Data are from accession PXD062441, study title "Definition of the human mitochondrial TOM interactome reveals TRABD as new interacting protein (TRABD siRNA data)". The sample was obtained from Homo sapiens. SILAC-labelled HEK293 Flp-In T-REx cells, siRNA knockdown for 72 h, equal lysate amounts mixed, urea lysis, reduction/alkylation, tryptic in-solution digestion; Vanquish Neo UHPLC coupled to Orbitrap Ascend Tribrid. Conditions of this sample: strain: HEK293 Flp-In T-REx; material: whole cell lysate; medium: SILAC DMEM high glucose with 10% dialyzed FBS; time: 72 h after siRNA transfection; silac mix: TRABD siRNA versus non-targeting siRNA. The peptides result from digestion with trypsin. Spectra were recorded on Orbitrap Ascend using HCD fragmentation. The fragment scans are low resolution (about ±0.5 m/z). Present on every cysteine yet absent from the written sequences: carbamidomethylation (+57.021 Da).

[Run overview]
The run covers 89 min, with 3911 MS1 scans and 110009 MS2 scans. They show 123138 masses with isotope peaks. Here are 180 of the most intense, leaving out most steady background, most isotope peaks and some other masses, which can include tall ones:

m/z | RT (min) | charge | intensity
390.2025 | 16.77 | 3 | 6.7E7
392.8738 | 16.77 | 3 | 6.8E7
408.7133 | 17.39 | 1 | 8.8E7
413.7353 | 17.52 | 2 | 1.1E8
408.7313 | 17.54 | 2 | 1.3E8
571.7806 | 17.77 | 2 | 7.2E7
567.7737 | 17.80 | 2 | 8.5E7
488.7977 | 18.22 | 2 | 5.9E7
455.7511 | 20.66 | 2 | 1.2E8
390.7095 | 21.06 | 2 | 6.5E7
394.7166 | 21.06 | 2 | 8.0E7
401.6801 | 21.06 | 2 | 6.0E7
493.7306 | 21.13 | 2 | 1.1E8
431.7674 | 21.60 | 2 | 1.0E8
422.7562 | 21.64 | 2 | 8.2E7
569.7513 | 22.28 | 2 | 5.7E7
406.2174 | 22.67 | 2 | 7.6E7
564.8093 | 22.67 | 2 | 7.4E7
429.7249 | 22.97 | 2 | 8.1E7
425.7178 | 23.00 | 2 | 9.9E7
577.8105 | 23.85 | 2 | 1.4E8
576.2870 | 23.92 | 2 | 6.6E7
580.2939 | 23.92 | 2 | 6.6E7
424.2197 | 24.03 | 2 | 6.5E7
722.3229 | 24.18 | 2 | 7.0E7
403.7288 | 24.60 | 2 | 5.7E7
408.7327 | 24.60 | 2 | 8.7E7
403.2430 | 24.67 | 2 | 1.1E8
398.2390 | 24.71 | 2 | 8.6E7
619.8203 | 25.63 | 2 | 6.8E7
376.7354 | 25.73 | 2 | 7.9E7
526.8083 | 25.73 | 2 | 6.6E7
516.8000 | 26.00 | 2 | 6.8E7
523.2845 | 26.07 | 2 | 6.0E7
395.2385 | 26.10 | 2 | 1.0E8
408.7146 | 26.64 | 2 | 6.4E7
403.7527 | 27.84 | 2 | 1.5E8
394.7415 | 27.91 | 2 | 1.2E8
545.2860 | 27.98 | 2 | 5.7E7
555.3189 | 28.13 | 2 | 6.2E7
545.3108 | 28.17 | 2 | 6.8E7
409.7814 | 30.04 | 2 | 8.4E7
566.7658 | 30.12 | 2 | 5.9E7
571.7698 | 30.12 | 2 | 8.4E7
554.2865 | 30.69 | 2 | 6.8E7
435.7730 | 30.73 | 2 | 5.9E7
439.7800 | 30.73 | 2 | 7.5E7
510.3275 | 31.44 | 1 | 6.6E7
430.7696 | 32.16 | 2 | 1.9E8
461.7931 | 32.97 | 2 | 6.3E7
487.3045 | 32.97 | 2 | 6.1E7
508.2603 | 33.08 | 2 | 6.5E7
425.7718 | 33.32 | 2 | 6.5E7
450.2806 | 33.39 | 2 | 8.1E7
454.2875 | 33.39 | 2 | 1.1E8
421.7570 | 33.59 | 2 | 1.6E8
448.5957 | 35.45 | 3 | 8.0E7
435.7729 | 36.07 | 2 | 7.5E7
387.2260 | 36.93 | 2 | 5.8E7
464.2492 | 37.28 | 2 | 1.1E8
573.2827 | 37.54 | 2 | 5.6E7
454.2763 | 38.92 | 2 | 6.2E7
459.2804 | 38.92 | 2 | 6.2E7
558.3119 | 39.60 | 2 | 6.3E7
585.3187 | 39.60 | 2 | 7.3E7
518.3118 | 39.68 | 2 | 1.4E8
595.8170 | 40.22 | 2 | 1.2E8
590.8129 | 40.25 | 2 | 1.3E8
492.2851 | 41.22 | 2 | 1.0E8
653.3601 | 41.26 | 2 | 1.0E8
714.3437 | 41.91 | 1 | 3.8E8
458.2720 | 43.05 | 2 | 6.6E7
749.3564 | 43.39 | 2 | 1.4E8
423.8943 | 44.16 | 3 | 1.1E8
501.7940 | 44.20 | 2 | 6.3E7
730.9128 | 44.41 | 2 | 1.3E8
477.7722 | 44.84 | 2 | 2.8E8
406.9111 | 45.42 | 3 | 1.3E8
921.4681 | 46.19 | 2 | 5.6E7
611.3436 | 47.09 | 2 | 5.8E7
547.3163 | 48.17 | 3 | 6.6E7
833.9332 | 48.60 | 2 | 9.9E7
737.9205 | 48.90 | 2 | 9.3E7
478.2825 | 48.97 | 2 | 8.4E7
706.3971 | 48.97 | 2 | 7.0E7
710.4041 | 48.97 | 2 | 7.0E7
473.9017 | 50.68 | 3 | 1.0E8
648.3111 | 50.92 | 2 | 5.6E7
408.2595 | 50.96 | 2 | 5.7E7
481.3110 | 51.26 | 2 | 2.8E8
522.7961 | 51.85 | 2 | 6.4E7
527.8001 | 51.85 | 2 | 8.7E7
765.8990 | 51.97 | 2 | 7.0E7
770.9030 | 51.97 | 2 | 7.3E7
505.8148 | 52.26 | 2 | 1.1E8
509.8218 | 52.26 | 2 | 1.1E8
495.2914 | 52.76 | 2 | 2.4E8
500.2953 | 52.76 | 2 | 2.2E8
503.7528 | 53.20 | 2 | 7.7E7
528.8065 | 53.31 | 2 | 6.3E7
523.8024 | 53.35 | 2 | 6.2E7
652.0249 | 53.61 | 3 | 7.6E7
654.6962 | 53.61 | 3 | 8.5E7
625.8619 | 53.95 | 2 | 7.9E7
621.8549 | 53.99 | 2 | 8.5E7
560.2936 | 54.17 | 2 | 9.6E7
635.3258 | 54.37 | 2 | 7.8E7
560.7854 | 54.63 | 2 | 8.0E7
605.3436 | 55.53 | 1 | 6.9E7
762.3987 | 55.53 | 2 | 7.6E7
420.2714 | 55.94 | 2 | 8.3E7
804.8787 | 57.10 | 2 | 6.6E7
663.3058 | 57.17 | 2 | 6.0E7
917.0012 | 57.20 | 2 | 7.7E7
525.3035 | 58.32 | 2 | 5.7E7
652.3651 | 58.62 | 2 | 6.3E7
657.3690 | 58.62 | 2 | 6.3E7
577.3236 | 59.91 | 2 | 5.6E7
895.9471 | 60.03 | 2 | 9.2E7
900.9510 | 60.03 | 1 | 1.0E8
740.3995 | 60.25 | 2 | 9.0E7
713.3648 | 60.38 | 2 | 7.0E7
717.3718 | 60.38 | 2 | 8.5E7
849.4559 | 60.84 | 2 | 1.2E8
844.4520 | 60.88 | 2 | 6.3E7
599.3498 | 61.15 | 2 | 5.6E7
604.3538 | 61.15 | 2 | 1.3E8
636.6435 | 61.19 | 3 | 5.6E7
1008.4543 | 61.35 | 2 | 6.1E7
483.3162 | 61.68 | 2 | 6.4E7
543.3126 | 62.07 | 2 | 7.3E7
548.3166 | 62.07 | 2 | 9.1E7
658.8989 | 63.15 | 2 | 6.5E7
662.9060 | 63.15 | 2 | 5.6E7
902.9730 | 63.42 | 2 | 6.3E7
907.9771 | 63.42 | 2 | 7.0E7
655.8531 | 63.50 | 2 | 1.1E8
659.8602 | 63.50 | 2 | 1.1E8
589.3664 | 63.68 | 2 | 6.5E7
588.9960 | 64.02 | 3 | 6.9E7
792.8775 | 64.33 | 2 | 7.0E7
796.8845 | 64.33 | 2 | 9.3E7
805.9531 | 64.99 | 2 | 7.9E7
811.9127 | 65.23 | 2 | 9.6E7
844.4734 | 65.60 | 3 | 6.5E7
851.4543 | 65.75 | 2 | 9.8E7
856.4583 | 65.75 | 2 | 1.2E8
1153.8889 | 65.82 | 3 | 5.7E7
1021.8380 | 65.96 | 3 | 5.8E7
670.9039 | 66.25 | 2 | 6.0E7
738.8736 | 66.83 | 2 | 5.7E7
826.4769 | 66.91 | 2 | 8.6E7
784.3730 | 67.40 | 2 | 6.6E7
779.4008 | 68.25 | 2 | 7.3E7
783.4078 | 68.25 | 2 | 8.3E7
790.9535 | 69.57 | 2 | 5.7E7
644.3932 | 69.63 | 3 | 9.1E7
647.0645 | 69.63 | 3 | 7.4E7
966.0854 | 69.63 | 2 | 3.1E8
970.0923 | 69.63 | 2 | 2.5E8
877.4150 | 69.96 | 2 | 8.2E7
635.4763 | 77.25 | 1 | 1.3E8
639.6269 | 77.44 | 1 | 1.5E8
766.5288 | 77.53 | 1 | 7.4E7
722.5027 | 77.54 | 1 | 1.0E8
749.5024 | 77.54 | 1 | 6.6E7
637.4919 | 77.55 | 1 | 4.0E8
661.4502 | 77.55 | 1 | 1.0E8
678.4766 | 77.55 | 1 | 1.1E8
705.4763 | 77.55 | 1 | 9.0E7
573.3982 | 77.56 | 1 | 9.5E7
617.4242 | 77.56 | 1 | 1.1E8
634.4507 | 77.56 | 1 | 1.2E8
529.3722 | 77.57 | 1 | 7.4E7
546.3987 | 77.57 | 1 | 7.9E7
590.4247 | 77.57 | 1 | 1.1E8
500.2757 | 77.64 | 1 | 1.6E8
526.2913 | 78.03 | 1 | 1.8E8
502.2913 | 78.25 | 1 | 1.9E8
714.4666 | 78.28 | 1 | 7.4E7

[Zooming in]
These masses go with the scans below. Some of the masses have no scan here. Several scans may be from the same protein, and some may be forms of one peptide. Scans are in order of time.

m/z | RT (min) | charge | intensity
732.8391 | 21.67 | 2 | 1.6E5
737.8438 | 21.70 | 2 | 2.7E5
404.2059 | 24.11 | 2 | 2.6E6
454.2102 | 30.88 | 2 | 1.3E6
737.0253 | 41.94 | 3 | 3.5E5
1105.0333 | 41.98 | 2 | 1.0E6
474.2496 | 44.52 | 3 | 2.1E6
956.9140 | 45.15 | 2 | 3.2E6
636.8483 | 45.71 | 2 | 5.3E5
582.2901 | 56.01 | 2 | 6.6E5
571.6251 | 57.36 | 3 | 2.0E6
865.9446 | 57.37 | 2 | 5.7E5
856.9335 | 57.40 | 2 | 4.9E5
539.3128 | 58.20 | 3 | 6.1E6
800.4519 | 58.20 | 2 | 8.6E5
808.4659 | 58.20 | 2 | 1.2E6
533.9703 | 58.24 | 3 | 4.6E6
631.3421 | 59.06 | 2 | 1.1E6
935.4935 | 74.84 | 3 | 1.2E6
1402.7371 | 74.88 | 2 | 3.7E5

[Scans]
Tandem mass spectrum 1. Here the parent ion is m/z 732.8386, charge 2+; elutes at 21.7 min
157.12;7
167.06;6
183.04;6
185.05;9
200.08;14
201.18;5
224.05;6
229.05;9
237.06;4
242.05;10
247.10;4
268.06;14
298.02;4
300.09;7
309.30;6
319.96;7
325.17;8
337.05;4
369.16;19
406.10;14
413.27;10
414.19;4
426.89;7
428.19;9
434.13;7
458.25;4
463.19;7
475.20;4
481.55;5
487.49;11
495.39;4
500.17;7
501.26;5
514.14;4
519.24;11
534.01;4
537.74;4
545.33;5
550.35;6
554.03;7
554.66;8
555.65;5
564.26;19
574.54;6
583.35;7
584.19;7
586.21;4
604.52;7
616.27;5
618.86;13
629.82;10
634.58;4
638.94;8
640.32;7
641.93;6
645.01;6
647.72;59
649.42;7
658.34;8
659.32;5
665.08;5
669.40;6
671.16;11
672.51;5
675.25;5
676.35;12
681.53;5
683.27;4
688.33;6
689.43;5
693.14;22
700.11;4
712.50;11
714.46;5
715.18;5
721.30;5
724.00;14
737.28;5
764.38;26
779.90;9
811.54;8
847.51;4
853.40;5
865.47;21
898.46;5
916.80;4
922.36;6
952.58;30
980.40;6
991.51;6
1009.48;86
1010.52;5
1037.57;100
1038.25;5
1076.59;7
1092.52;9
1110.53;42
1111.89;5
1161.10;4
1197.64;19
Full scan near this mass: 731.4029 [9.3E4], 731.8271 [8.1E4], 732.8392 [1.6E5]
First choice: LGPSTGSTAETQCR [99%]
Source protein: Zinc finger CCCH domain-containing protein 13 (ZC3H13, Q5T200)
Fragment annotation: 1009.48 y9; 647.72 y12 2+; 1110.53 y10; 952.58 y8; 764.38 y6; 865.47 y7; 564.26 y4; 1197.64 y11; 268.06 b3; 724.00 precursor-H2O 2+; 676.35 y5-NH3 or y13 2+; 1092.52 y10-H2O; 157.12 y1-H2O; 463.19 y3; 991.51 y9-H2O; 1010.52 y9 M+1; 495.39 b6-H2O

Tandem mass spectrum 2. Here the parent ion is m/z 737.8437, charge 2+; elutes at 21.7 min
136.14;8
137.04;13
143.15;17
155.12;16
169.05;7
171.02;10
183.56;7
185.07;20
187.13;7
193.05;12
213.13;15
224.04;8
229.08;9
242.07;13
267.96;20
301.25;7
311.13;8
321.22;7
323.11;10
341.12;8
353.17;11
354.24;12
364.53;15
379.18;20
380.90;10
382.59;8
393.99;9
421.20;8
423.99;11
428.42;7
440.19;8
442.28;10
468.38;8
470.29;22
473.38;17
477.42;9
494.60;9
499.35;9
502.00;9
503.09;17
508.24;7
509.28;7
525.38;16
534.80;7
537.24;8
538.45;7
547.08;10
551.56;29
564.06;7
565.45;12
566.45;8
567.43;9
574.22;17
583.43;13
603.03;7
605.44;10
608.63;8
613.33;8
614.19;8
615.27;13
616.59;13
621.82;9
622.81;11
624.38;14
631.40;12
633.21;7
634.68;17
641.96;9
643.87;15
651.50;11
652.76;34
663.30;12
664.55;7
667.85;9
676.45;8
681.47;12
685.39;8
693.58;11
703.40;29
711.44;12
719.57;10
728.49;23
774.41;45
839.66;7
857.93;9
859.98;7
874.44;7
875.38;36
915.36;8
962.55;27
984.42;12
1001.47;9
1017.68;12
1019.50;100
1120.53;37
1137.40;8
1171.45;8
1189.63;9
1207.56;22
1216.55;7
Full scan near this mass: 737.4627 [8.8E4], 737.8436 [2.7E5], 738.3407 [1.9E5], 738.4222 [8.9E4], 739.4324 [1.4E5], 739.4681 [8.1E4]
Compared with scan 1, this peptide measures about 10.01 Da heavier. Shifted by that mass: scan 1's y3 to 473.38, y4 to 574.22, y6 to 774.41, y7 to 875.38, y8 to 962.55.
First choice: LGPSTGSTAETQCR(+10) [99%]
Source protein: Zinc finger CCCH domain-containing protein 13 (ZC3H13, Q5T200)
Fragment annotation: 1019.50 y9; 774.41 y6; 1120.53 y10; 875.38 y7; 652.76 y12 2+; 703.40 y5; 962.55 y8; 1207.56 y11; 185.07 y1; 473.38 y3; 143.15 a2; 574.22 y4; 984.42 b11-H2O; 681.47 y13 2+; 171.02 b2; 1001.47 y9-H2O; 428.42 a5

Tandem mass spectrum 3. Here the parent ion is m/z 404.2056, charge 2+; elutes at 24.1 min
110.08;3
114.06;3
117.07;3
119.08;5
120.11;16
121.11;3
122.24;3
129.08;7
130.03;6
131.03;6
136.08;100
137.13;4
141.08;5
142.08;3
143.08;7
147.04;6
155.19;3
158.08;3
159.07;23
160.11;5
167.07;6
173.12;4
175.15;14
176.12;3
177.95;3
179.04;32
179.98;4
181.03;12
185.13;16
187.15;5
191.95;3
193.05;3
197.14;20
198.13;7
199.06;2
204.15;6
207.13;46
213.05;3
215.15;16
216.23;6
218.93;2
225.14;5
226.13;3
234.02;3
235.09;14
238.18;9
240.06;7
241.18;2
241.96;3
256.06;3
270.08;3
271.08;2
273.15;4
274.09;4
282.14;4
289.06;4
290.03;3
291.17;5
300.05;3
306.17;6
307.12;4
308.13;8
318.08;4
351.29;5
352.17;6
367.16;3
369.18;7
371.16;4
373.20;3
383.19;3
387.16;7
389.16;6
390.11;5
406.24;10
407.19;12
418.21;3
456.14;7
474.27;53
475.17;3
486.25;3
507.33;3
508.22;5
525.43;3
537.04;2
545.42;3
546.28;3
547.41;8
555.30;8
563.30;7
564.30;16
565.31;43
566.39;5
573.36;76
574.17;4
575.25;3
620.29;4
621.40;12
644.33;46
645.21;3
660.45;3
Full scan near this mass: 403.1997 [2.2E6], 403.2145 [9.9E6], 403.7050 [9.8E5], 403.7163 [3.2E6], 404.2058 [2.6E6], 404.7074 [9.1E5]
First choice: YAVSMAR(+10) [99%]
Source protein: Plastin-3 (PLS3, P13797)
Fragment annotation: 573.36 y5; 474.27 y4; 207.13 a2; 644.33 y6; 185.13 y1; 235.09 b2; 238.18 y2-H2O; 555.30 y5-H2O; 387.16 y3; 306.17 a3; 574.17 y5 M+1; 475.17 y4 M+1; 645.21 y6 M+1

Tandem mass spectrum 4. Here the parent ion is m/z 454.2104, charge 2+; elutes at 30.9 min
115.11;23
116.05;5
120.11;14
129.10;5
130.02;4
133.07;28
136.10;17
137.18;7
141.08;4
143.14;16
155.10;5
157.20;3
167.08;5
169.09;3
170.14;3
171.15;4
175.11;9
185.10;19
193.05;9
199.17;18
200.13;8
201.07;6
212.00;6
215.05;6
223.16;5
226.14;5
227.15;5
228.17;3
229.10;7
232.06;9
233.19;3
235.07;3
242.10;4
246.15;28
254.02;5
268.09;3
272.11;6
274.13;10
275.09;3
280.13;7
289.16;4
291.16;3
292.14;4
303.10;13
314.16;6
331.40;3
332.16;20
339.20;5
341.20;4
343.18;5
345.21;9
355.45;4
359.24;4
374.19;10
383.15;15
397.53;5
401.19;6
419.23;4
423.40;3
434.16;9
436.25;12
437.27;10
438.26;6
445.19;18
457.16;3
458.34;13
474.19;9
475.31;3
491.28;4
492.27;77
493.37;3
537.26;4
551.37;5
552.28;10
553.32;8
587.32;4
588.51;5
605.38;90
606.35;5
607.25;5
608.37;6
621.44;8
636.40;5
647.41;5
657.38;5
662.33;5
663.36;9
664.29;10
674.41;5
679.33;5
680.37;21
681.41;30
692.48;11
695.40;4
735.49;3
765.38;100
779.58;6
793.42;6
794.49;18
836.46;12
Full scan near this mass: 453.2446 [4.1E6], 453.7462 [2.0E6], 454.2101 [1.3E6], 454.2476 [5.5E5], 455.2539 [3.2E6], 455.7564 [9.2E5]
First choice: AACLCFR(+10) [99%]
Source protein: Diphosphoinositol polyphosphate phosphohydrolase 1 (NUDT3, O95989) (or a close relative)
Fragment annotation: 765.38 y5; 605.38 y4; 492.27 y3; 115.11 a2; 332.16 y2; 185.10 y1; 445.19 precursor-H2O 2+; 143.14 b2; 120.11 Imm-F; 303.10 b3; 836.46 y6; 474.19 y3-H2O; 606.35 y4 M+1; 493.37 y3 M+1

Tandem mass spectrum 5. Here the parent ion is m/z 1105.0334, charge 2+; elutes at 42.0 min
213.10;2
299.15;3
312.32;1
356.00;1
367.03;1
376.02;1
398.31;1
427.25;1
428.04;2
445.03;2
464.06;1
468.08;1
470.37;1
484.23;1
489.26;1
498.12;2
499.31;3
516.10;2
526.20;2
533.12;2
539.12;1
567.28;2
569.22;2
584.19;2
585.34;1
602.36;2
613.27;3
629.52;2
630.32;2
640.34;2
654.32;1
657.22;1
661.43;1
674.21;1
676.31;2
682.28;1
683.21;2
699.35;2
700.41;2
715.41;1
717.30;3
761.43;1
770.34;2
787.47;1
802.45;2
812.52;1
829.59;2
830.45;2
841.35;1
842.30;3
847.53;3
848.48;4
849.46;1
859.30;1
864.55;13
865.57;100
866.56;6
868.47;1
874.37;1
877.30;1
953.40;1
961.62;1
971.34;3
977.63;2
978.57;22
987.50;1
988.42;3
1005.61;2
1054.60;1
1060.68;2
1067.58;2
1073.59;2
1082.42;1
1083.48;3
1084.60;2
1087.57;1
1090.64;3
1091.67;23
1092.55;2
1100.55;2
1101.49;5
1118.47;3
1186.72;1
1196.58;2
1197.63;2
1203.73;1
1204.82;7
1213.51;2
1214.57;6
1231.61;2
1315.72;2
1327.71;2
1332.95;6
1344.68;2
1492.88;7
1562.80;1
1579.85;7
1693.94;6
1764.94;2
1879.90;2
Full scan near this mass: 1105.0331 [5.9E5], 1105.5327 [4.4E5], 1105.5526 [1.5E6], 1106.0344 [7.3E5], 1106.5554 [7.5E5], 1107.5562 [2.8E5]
First choice: NTNDANSCQIIIPQNQVNR(+10) [99%]
Source protein: Rab GDP dissociation inhibitor beta (GDI2, P50395) (or a close relative)
Fragment annotation: 865.57 y7; 1091.67 y9; 978.57 y8; 1492.88 y12; 1579.85 y13; 1204.82 y10; 1214.57 b11-NH3; 1332.95 y11; 1693.94 y14; 866.56 y7 M+1; 1101.49 b10-NH3; 848.48 y7-NH3; 1118.47 b10; 299.15 y2; 988.42 b9-NH3; 613.27 b6-NH3; 717.30 b7; 499.31 b5-NH3; 1005.61 b9; 1327.71 b12-NH3; 602.36 a6; 1231.61 b11; 1879.90 y16; 1213.51 b11-H2O; 498.12 b5-H2O; 700.41 b7-NH3; 699.35 b7-H2O; 1092.55 y9 M+1; 849.46 y7-NH3 M+1

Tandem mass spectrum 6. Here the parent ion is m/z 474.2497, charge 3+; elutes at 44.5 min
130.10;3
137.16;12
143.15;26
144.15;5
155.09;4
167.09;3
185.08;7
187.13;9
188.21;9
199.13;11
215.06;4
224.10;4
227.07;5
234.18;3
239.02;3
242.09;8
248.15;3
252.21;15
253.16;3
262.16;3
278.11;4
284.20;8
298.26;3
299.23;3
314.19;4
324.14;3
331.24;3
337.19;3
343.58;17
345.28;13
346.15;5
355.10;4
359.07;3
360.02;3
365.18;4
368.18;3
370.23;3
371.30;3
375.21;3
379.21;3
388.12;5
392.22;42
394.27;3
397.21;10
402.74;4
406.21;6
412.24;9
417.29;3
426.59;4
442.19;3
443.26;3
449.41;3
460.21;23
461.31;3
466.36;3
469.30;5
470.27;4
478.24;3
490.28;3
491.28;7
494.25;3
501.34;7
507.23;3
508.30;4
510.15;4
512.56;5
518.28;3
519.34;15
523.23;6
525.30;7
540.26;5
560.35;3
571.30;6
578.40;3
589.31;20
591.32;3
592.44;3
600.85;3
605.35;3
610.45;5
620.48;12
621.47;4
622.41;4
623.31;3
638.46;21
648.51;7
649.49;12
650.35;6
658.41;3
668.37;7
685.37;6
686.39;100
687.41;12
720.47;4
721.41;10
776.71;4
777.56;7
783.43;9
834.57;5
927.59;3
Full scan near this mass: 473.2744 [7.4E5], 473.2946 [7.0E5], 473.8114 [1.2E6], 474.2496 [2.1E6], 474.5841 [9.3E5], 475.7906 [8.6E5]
First choice: FK(+8)IPGSPPESMGR(+10) [99%]
Source protein: Rab GDP dissociation inhibitor beta (GDI2, P50395)
Fragment annotation: 686.39 y6; 392.22 y7 2+; 460.21 y4; 638.46 b6; 589.31 y5; 343.58 y6 2+; 620.48 b6-H2O; 687.41 y6 M+1; 199.13 b3 2+; 397.21 b3; 187.13 y3 2+; 783.43 y7; 284.20 b2; 242.09 y2; 185.08 y1; 571.30 y5-H2O; 621.47 b6-H2O M+1; 494.25 b4; 461.31 y4 M+1

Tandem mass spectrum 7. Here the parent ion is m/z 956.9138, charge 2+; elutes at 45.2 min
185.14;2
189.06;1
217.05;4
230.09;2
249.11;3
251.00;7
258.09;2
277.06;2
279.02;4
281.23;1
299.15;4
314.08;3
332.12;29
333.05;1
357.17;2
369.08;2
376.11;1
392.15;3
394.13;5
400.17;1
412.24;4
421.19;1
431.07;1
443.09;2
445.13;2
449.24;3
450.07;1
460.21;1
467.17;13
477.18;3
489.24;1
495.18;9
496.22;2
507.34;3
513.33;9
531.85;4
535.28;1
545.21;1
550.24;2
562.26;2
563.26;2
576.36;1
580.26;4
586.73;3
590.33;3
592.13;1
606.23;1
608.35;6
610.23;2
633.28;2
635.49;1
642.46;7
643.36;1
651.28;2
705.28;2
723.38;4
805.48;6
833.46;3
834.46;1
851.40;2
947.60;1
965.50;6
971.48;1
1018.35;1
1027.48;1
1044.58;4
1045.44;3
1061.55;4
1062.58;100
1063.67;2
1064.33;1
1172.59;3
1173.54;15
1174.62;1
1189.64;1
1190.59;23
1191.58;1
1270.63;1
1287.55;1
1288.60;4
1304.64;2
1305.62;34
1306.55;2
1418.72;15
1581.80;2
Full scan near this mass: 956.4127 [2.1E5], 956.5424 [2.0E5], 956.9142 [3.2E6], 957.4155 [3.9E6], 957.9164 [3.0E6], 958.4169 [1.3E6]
First choice: TDDYLDQPCYETINR(+10) [99%]
Source protein: Rab GDP dissociation inhibitor beta (GDI2, P50395)
Fragment annotation: 1062.58 y8; 1305.62 y10; 332.12 b3; 1190.59 y9; 1418.72 y11; 1173.54 y9-NH3; 467.17 a4; 495.18 b4; 513.33 y4; 642.46 y5; 965.50 y7; 805.48 y6; 608.35 b5; 217.05 b2; 1288.60 y10-NH3; 412.24 y3; 299.15 y2; 723.38 b6; 1044.58 y8-H2O; 580.26 a5; 531.85 y8 2+; 1172.59 y9-H2O; 314.08 b3-H2O; 590.33 b5-H2O; 833.46 b7-H2O; 477.18 b4-H2O; 851.40 b7; 185.14 y1; 1063.67 y8 M+1; 1306.55 y10 M+1; 1191.58 y9 M+1; 834.46 b7-H2O M+1; 1174.62 y9-NH3 M+1; 643.36 y5 M+1

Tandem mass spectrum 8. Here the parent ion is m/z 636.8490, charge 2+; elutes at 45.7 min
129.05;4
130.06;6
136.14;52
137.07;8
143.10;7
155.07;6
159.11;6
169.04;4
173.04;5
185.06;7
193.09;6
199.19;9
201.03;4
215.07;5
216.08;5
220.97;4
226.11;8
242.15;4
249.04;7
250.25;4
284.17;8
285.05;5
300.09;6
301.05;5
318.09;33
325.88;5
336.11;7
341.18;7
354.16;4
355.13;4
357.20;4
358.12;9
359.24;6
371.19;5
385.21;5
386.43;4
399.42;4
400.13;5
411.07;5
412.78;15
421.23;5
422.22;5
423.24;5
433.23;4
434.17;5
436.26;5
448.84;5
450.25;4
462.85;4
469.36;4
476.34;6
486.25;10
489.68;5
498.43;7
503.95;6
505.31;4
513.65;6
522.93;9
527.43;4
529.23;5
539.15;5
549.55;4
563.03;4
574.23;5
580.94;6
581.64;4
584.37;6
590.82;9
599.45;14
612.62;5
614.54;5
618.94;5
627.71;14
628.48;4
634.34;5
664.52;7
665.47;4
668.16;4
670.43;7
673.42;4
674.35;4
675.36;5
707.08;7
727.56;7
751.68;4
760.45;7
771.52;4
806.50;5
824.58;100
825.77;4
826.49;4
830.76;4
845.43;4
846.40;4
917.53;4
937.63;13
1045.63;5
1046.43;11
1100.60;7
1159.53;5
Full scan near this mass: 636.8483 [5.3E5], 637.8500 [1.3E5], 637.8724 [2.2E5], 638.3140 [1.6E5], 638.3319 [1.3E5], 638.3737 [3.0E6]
First choice: ATYLPQLTTEK(+8) [99%]
Source protein: Short/branched chain specific acyl-CoA dehydrogenase, mitochondrial (ACADSB, P45954)
Fragment annotation: 824.58 y7; 136.14 Imm-Y; 318.09 b3-H2O; 412.78 y7 2+; 627.71 precursor-H2O 2+; 599.45 y5; 937.63 y8; 486.25 y4; 284.17 y2; 336.11 b3; 727.56 y6; 806.50 y7-H2O; 173.04 b2; 421.23 a4; 385.21 y3; 825.77 y7 M+1

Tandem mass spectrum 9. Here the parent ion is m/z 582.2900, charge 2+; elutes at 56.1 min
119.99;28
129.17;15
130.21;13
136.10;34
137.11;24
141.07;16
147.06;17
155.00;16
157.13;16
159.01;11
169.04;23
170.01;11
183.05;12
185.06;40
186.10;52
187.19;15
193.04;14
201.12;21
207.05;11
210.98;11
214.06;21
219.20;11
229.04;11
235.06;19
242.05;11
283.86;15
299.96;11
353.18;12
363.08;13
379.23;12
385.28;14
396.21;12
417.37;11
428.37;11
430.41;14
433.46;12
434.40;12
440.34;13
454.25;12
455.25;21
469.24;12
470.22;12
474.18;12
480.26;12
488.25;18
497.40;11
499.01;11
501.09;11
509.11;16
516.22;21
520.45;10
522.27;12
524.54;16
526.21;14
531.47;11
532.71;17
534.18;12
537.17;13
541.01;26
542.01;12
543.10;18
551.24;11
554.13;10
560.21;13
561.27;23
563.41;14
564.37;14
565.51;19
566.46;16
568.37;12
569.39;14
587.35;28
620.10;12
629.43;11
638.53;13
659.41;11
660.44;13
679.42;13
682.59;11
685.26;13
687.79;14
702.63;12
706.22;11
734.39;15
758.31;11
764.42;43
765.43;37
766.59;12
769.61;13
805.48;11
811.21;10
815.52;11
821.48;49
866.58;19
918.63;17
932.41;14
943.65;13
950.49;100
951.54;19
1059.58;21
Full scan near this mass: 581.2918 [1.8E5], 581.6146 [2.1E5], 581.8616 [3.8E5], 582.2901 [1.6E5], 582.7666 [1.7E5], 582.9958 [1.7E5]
First choice: NVESFASMLR(+10) [99%]
Source protein: Small ribosomal subunit protein bS1m (MRPS28, Q9Y2Q9)
Fragment annotation: 950.49 y8; 186.10 a2; 821.48 y7; 185.06 y1; 587.35 y5; 119.99 Imm-F; 214.06 b2; 516.22 y4; 951.54 y8 M+1; 734.39 y6; 430.41 b4; 560.21 b5-NH3

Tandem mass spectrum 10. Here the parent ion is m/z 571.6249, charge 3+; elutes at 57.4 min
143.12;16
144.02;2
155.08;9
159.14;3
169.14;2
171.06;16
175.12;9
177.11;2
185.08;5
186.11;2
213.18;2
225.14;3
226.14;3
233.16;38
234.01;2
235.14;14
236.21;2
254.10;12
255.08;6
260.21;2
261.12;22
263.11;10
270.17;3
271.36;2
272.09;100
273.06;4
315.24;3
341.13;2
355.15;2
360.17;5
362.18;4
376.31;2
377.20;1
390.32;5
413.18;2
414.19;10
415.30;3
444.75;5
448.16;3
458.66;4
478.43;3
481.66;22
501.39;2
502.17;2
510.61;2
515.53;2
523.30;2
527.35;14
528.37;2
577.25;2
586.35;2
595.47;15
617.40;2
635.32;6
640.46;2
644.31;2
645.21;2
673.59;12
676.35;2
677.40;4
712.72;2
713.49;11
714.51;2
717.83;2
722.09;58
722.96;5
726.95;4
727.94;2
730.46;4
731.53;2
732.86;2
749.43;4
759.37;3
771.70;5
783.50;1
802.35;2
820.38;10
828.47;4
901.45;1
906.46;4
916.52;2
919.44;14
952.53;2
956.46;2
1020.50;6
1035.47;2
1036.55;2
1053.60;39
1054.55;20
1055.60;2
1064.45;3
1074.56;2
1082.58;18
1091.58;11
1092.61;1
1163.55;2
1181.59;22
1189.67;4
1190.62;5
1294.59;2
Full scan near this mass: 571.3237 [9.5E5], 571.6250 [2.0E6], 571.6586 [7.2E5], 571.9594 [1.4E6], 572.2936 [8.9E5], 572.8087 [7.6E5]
First choice: FLVYVANFDEKDPR [99%]
Source protein: Rab GDP dissociation inhibitor beta (GDI2, P50395)
Fragment annotation: 272.09 y2; 233.16 a2; 261.12 b2; 1181.59 b10-NH3; 254.10 y2-H2O; 1091.58 y9; 175.12 y1; 1020.50 y8; 444.75 y7-H2O 2+; 360.17 b3; 1190.62 y10; 677.40 y11 2+; 726.95 y12 2+; 906.46 y7; 759.37 y6; 1092.61 y9 M+1

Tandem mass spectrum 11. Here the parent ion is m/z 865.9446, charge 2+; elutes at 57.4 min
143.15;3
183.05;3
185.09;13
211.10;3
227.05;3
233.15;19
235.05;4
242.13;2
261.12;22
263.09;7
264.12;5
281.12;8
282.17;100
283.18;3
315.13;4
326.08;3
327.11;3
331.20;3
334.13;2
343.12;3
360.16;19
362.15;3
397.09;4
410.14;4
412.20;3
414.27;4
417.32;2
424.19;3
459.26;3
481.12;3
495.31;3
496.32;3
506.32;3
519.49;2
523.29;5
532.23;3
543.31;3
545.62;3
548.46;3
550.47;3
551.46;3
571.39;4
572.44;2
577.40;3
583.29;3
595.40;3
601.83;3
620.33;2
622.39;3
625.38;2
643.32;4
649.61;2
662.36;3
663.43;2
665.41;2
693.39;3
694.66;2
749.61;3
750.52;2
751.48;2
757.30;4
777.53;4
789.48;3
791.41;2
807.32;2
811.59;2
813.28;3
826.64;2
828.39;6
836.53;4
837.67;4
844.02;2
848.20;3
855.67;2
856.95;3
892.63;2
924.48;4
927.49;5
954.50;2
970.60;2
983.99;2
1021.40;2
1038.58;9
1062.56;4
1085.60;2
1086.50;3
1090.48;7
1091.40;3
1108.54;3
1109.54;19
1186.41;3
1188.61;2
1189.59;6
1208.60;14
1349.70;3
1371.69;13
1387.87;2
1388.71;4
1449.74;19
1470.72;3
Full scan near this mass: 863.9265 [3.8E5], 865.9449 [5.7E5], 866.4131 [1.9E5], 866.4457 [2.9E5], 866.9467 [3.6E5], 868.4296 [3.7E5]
Relative to scan 10, this peptide measures about 18.02 Da heavier. Shared peaks include scan 10's b2 and b3. Shifted by that mass: that scan's y6 to 777.53, y7 to 924.48, y8 to 1038.58, y9 to 1109.54, y10 to 1208.60.
First choice: FLVYVANFDEK(+8)DPR(+10) [99%]
Source protein: Rab GDP dissociation inhibitor beta (GDI2, P50395)
Fragment annotation: 282.17 y2; 261.12 b2; 360.16 b3; 1449.74 b12; 1109.54 y9; 233.15 a2; 1208.60 y10; 1371.69 y11; 185.09 y1; 1038.58 y8; 523.29 b4; 777.53 y6; 924.48 y7; 495.31 a4; 1470.72 y12; 789.48 b7-H2O; 622.39 b5; 662.36 y5; 693.39 b6; 665.41 a6; 954.50 b8

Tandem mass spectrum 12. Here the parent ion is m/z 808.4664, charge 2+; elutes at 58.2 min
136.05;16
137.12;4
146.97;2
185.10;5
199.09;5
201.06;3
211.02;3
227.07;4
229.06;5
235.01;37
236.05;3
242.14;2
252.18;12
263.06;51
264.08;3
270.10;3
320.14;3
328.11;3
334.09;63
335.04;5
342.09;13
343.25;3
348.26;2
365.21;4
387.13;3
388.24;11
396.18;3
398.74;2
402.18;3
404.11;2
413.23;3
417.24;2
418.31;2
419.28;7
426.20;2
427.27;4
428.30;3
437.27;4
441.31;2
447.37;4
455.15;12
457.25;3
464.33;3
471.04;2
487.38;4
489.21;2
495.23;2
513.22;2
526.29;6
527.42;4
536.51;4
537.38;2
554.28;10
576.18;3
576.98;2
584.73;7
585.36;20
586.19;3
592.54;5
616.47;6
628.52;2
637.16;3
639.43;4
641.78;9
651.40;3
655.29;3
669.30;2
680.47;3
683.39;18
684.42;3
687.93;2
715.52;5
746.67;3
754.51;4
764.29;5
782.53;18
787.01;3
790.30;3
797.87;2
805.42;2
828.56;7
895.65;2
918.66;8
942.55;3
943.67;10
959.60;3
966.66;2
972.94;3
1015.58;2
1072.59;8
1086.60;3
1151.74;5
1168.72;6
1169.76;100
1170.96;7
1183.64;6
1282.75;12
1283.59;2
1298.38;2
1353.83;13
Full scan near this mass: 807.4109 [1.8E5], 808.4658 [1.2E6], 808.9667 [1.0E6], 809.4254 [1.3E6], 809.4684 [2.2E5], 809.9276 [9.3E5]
First choice: VYALPEDLVEVK(+8)PK(+8) [99%]
Source protein: Plastin-3 (PLS3, P13797)
Fragment annotation: 1169.76 y10; 334.09 b3; 263.06 b2; 235.01 a2; 585.36 y10 2+; 136.05 Imm-Y; 1353.83 y12; 252.18 y2; 1282.75 y11; 388.24 y3; 943.67 y8; 641.78 y11 2+; 1072.59 y9; 419.28 a4; 828.56 y7; 616.47 y5; 526.29 b5-H2O; 715.52 y6; 1151.74 y10-H2O; 487.38 y4; 447.37 b4; 655.29 b6-H2O; 1283.59 y11 M+1

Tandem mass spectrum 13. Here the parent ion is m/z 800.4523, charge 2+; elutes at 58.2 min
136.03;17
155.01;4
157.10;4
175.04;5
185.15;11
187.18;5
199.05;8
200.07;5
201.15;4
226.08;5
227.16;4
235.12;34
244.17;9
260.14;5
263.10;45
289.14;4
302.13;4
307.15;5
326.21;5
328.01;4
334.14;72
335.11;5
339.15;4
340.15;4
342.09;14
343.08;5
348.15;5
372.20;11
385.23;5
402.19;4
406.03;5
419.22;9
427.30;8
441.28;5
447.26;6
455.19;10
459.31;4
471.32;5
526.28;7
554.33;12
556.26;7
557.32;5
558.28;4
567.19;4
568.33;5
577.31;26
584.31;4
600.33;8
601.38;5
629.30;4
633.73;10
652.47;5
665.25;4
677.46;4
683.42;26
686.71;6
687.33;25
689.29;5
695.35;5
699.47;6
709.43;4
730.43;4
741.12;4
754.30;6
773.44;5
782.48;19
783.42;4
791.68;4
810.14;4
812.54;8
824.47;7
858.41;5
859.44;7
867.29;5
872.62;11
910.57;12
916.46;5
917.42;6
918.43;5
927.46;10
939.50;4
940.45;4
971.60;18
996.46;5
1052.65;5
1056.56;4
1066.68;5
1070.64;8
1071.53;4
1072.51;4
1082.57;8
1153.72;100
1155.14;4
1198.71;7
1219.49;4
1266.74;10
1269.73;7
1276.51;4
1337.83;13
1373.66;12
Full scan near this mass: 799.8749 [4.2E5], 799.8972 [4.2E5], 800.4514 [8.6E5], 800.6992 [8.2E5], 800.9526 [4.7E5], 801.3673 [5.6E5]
Against scan 12, the neutral mass is about 16.03 Da lighter. Recurring here: scan 12's b2, b3 and b4. Shifted by that mass: that scan's y3 to 372.20, y4 to 471.32, y5 to 600.33, y6 to 699.47, y7 to 812.54.
First choice: VYALPEDLVEVKPK [99%]
Source protein: Plastin-3 (PLS3, P13797)
Fragment annotation: 1153.72 y10; 334.14 b3; 263.10 b2; 235.12 a2; 577.31 y10 2+; 136.03 Imm-Y; 1337.83 y12; 910.57 y8-NH3; 372.20 y3; 927.46 y8; 1266.74 y11; 633.73 y11 2+; 419.22 a4; 244.17 y2; 600.33 y5; 812.54 y7; 526.28 b5-H2O; 699.47 y6; 447.26 b4; 471.32 y4; 226.08 y2-H2O; 1056.56 y9

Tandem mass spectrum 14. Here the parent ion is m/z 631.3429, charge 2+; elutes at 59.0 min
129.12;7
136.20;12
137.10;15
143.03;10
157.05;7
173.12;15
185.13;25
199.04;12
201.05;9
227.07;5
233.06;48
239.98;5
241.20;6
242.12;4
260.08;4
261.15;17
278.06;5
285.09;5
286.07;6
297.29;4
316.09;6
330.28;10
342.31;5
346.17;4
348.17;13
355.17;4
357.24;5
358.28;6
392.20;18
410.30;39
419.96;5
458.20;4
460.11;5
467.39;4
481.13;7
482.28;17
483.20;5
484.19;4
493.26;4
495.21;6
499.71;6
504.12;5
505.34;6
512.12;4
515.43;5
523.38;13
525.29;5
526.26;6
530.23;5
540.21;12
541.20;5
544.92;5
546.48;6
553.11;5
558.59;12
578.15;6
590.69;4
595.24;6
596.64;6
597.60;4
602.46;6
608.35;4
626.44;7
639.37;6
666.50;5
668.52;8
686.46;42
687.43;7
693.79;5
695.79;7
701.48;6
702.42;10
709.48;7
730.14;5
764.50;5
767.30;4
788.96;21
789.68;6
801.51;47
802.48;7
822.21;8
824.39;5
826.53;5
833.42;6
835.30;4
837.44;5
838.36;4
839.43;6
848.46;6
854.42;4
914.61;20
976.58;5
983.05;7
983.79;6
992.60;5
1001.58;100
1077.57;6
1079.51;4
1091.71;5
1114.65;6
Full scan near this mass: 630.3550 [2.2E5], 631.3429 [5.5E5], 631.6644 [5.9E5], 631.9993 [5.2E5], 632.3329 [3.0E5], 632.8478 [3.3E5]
First choice: FLSLDYIPQR(+10) [99%]
Source protein: Caspase-8 (CASP8, Q14790)
Fragment annotation: 1001.58 y8; 233.06 a2; 801.51 y6; 686.46 y5; 410.30 y3; 185.13 y1; 914.61 y7; 392.20 y3-H2O or y6-H2O 2+; 261.15 b2; 348.17 b3; 523.38 y4; 136.20 Imm-Y; 330.28 b3-H2O; 687.43 y5 M+1; 802.48 y6 M+1; 505.34 y4-H2O; 1114.65 y9; 1077.57 b9

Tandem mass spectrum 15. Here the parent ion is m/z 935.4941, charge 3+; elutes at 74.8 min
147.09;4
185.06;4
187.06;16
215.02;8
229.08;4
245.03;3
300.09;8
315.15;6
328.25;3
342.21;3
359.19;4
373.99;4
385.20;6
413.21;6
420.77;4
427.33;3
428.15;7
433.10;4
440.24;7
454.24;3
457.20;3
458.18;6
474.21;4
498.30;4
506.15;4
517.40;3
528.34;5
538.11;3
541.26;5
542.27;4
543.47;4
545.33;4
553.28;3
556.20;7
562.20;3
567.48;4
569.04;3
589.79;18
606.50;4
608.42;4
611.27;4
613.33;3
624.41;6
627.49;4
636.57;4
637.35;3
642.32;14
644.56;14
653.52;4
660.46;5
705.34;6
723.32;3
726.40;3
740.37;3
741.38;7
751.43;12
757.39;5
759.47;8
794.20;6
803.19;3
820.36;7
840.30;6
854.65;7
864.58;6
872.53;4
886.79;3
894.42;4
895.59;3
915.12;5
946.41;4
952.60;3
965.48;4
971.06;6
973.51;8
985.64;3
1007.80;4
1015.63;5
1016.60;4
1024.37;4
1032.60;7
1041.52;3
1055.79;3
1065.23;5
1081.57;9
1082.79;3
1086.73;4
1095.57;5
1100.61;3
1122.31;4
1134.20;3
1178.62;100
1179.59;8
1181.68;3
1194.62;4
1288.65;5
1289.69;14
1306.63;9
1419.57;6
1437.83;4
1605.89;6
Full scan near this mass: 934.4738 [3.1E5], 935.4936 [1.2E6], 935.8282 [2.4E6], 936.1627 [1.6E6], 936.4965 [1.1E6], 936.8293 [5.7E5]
First choice: TISSSLAVVDLIDAIQPGCINYDLVK [99%]
Source protein: Plastin-3 (PLS3, P13797)
Fragment annotation: 1178.62 y10; 589.79 y10 2+; 187.06 a2; 1289.69 y11-NH3; 642.32 b7-H2O; 751.43 y6; 1081.57 y9; 1306.63 y11; 1179.59 y10 M+1; 973.51 b10; 215.02 b2; 759.47 b8; 1605.89 y14; 971.06 b19 2+; 864.58 y7; 1288.65 y11-H2O; 660.46 b7; 147.09 y1; 1086.73 b11; 1181.68 b12-H2O

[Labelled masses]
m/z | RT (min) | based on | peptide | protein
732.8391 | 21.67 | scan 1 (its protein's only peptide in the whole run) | LGPSTGSTAETQCR | ZC3H13 (rests on one peptide)
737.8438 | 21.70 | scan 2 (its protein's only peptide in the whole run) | LGPSTGSTAETQCR(+10) | ZC3H13 (rests on one peptide)
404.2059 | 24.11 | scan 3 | YAVSMAR(+10) | PLS3
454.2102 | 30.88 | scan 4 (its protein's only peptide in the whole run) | AACLCFR(+10) | NUDT3 (or a close relative) (rests on one peptide)
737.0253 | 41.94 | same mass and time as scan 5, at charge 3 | NTNDANSCQIIIPQNQVNR(+10) | GDI2 (or a close relative)
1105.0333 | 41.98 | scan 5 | NTNDANSCQIIIPQNQVNR(+10) | GDI2 (or a close relative)
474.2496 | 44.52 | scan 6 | FK(+8)IPGSPPESMGR(+10) | GDI2
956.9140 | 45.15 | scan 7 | TDDYLDQPCYETINR(+10) | GDI2
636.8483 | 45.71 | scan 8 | ATYLPQLTTEK(+8) | ACADSB
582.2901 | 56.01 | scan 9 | NVESFASMLR(+10) | MRPS28
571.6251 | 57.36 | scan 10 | FLVYVANFDEKDPR | GDI2
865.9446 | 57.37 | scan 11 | FLVYVANFDEK(+8)DPR(+10) | GDI2
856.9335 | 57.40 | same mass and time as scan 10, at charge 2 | FLVYVANFDEKDPR | GDI2
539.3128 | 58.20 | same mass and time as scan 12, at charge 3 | VYALPEDLVEVK(+8)PK(+8) | PLS3
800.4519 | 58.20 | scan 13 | VYALPEDLVEVKPK | PLS3
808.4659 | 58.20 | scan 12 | VYALPEDLVEVK(+8)PK(+8) | PLS3
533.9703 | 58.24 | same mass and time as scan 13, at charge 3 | VYALPEDLVEVKPK | PLS3
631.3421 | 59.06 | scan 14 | FLSLDYIPQR(+10) | CASP8
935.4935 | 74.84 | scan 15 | TISSSLAVVDLIDAIQPGCINYDLVK | PLS3
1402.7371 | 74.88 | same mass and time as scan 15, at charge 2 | TISSSLAVVDLIDAIQPGCINYDLVK | PLS3

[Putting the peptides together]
- Scans 3, 12, 13 and 15: 3 peptides of Plastin-3 (PLS3, P13797). These scans cover residues 548-573, 588-594 and 600-613 of its 630 residues.
- Scans 5, 6, 7, 10 and 11: 4 peptides of Rab GDP dissociation inhibitor beta (GDI2, P50395). These scans cover residues 56-68, 143-156, 194-208 and 310-328 of its 445 residues. 1 of the peptides could also come from a close relative.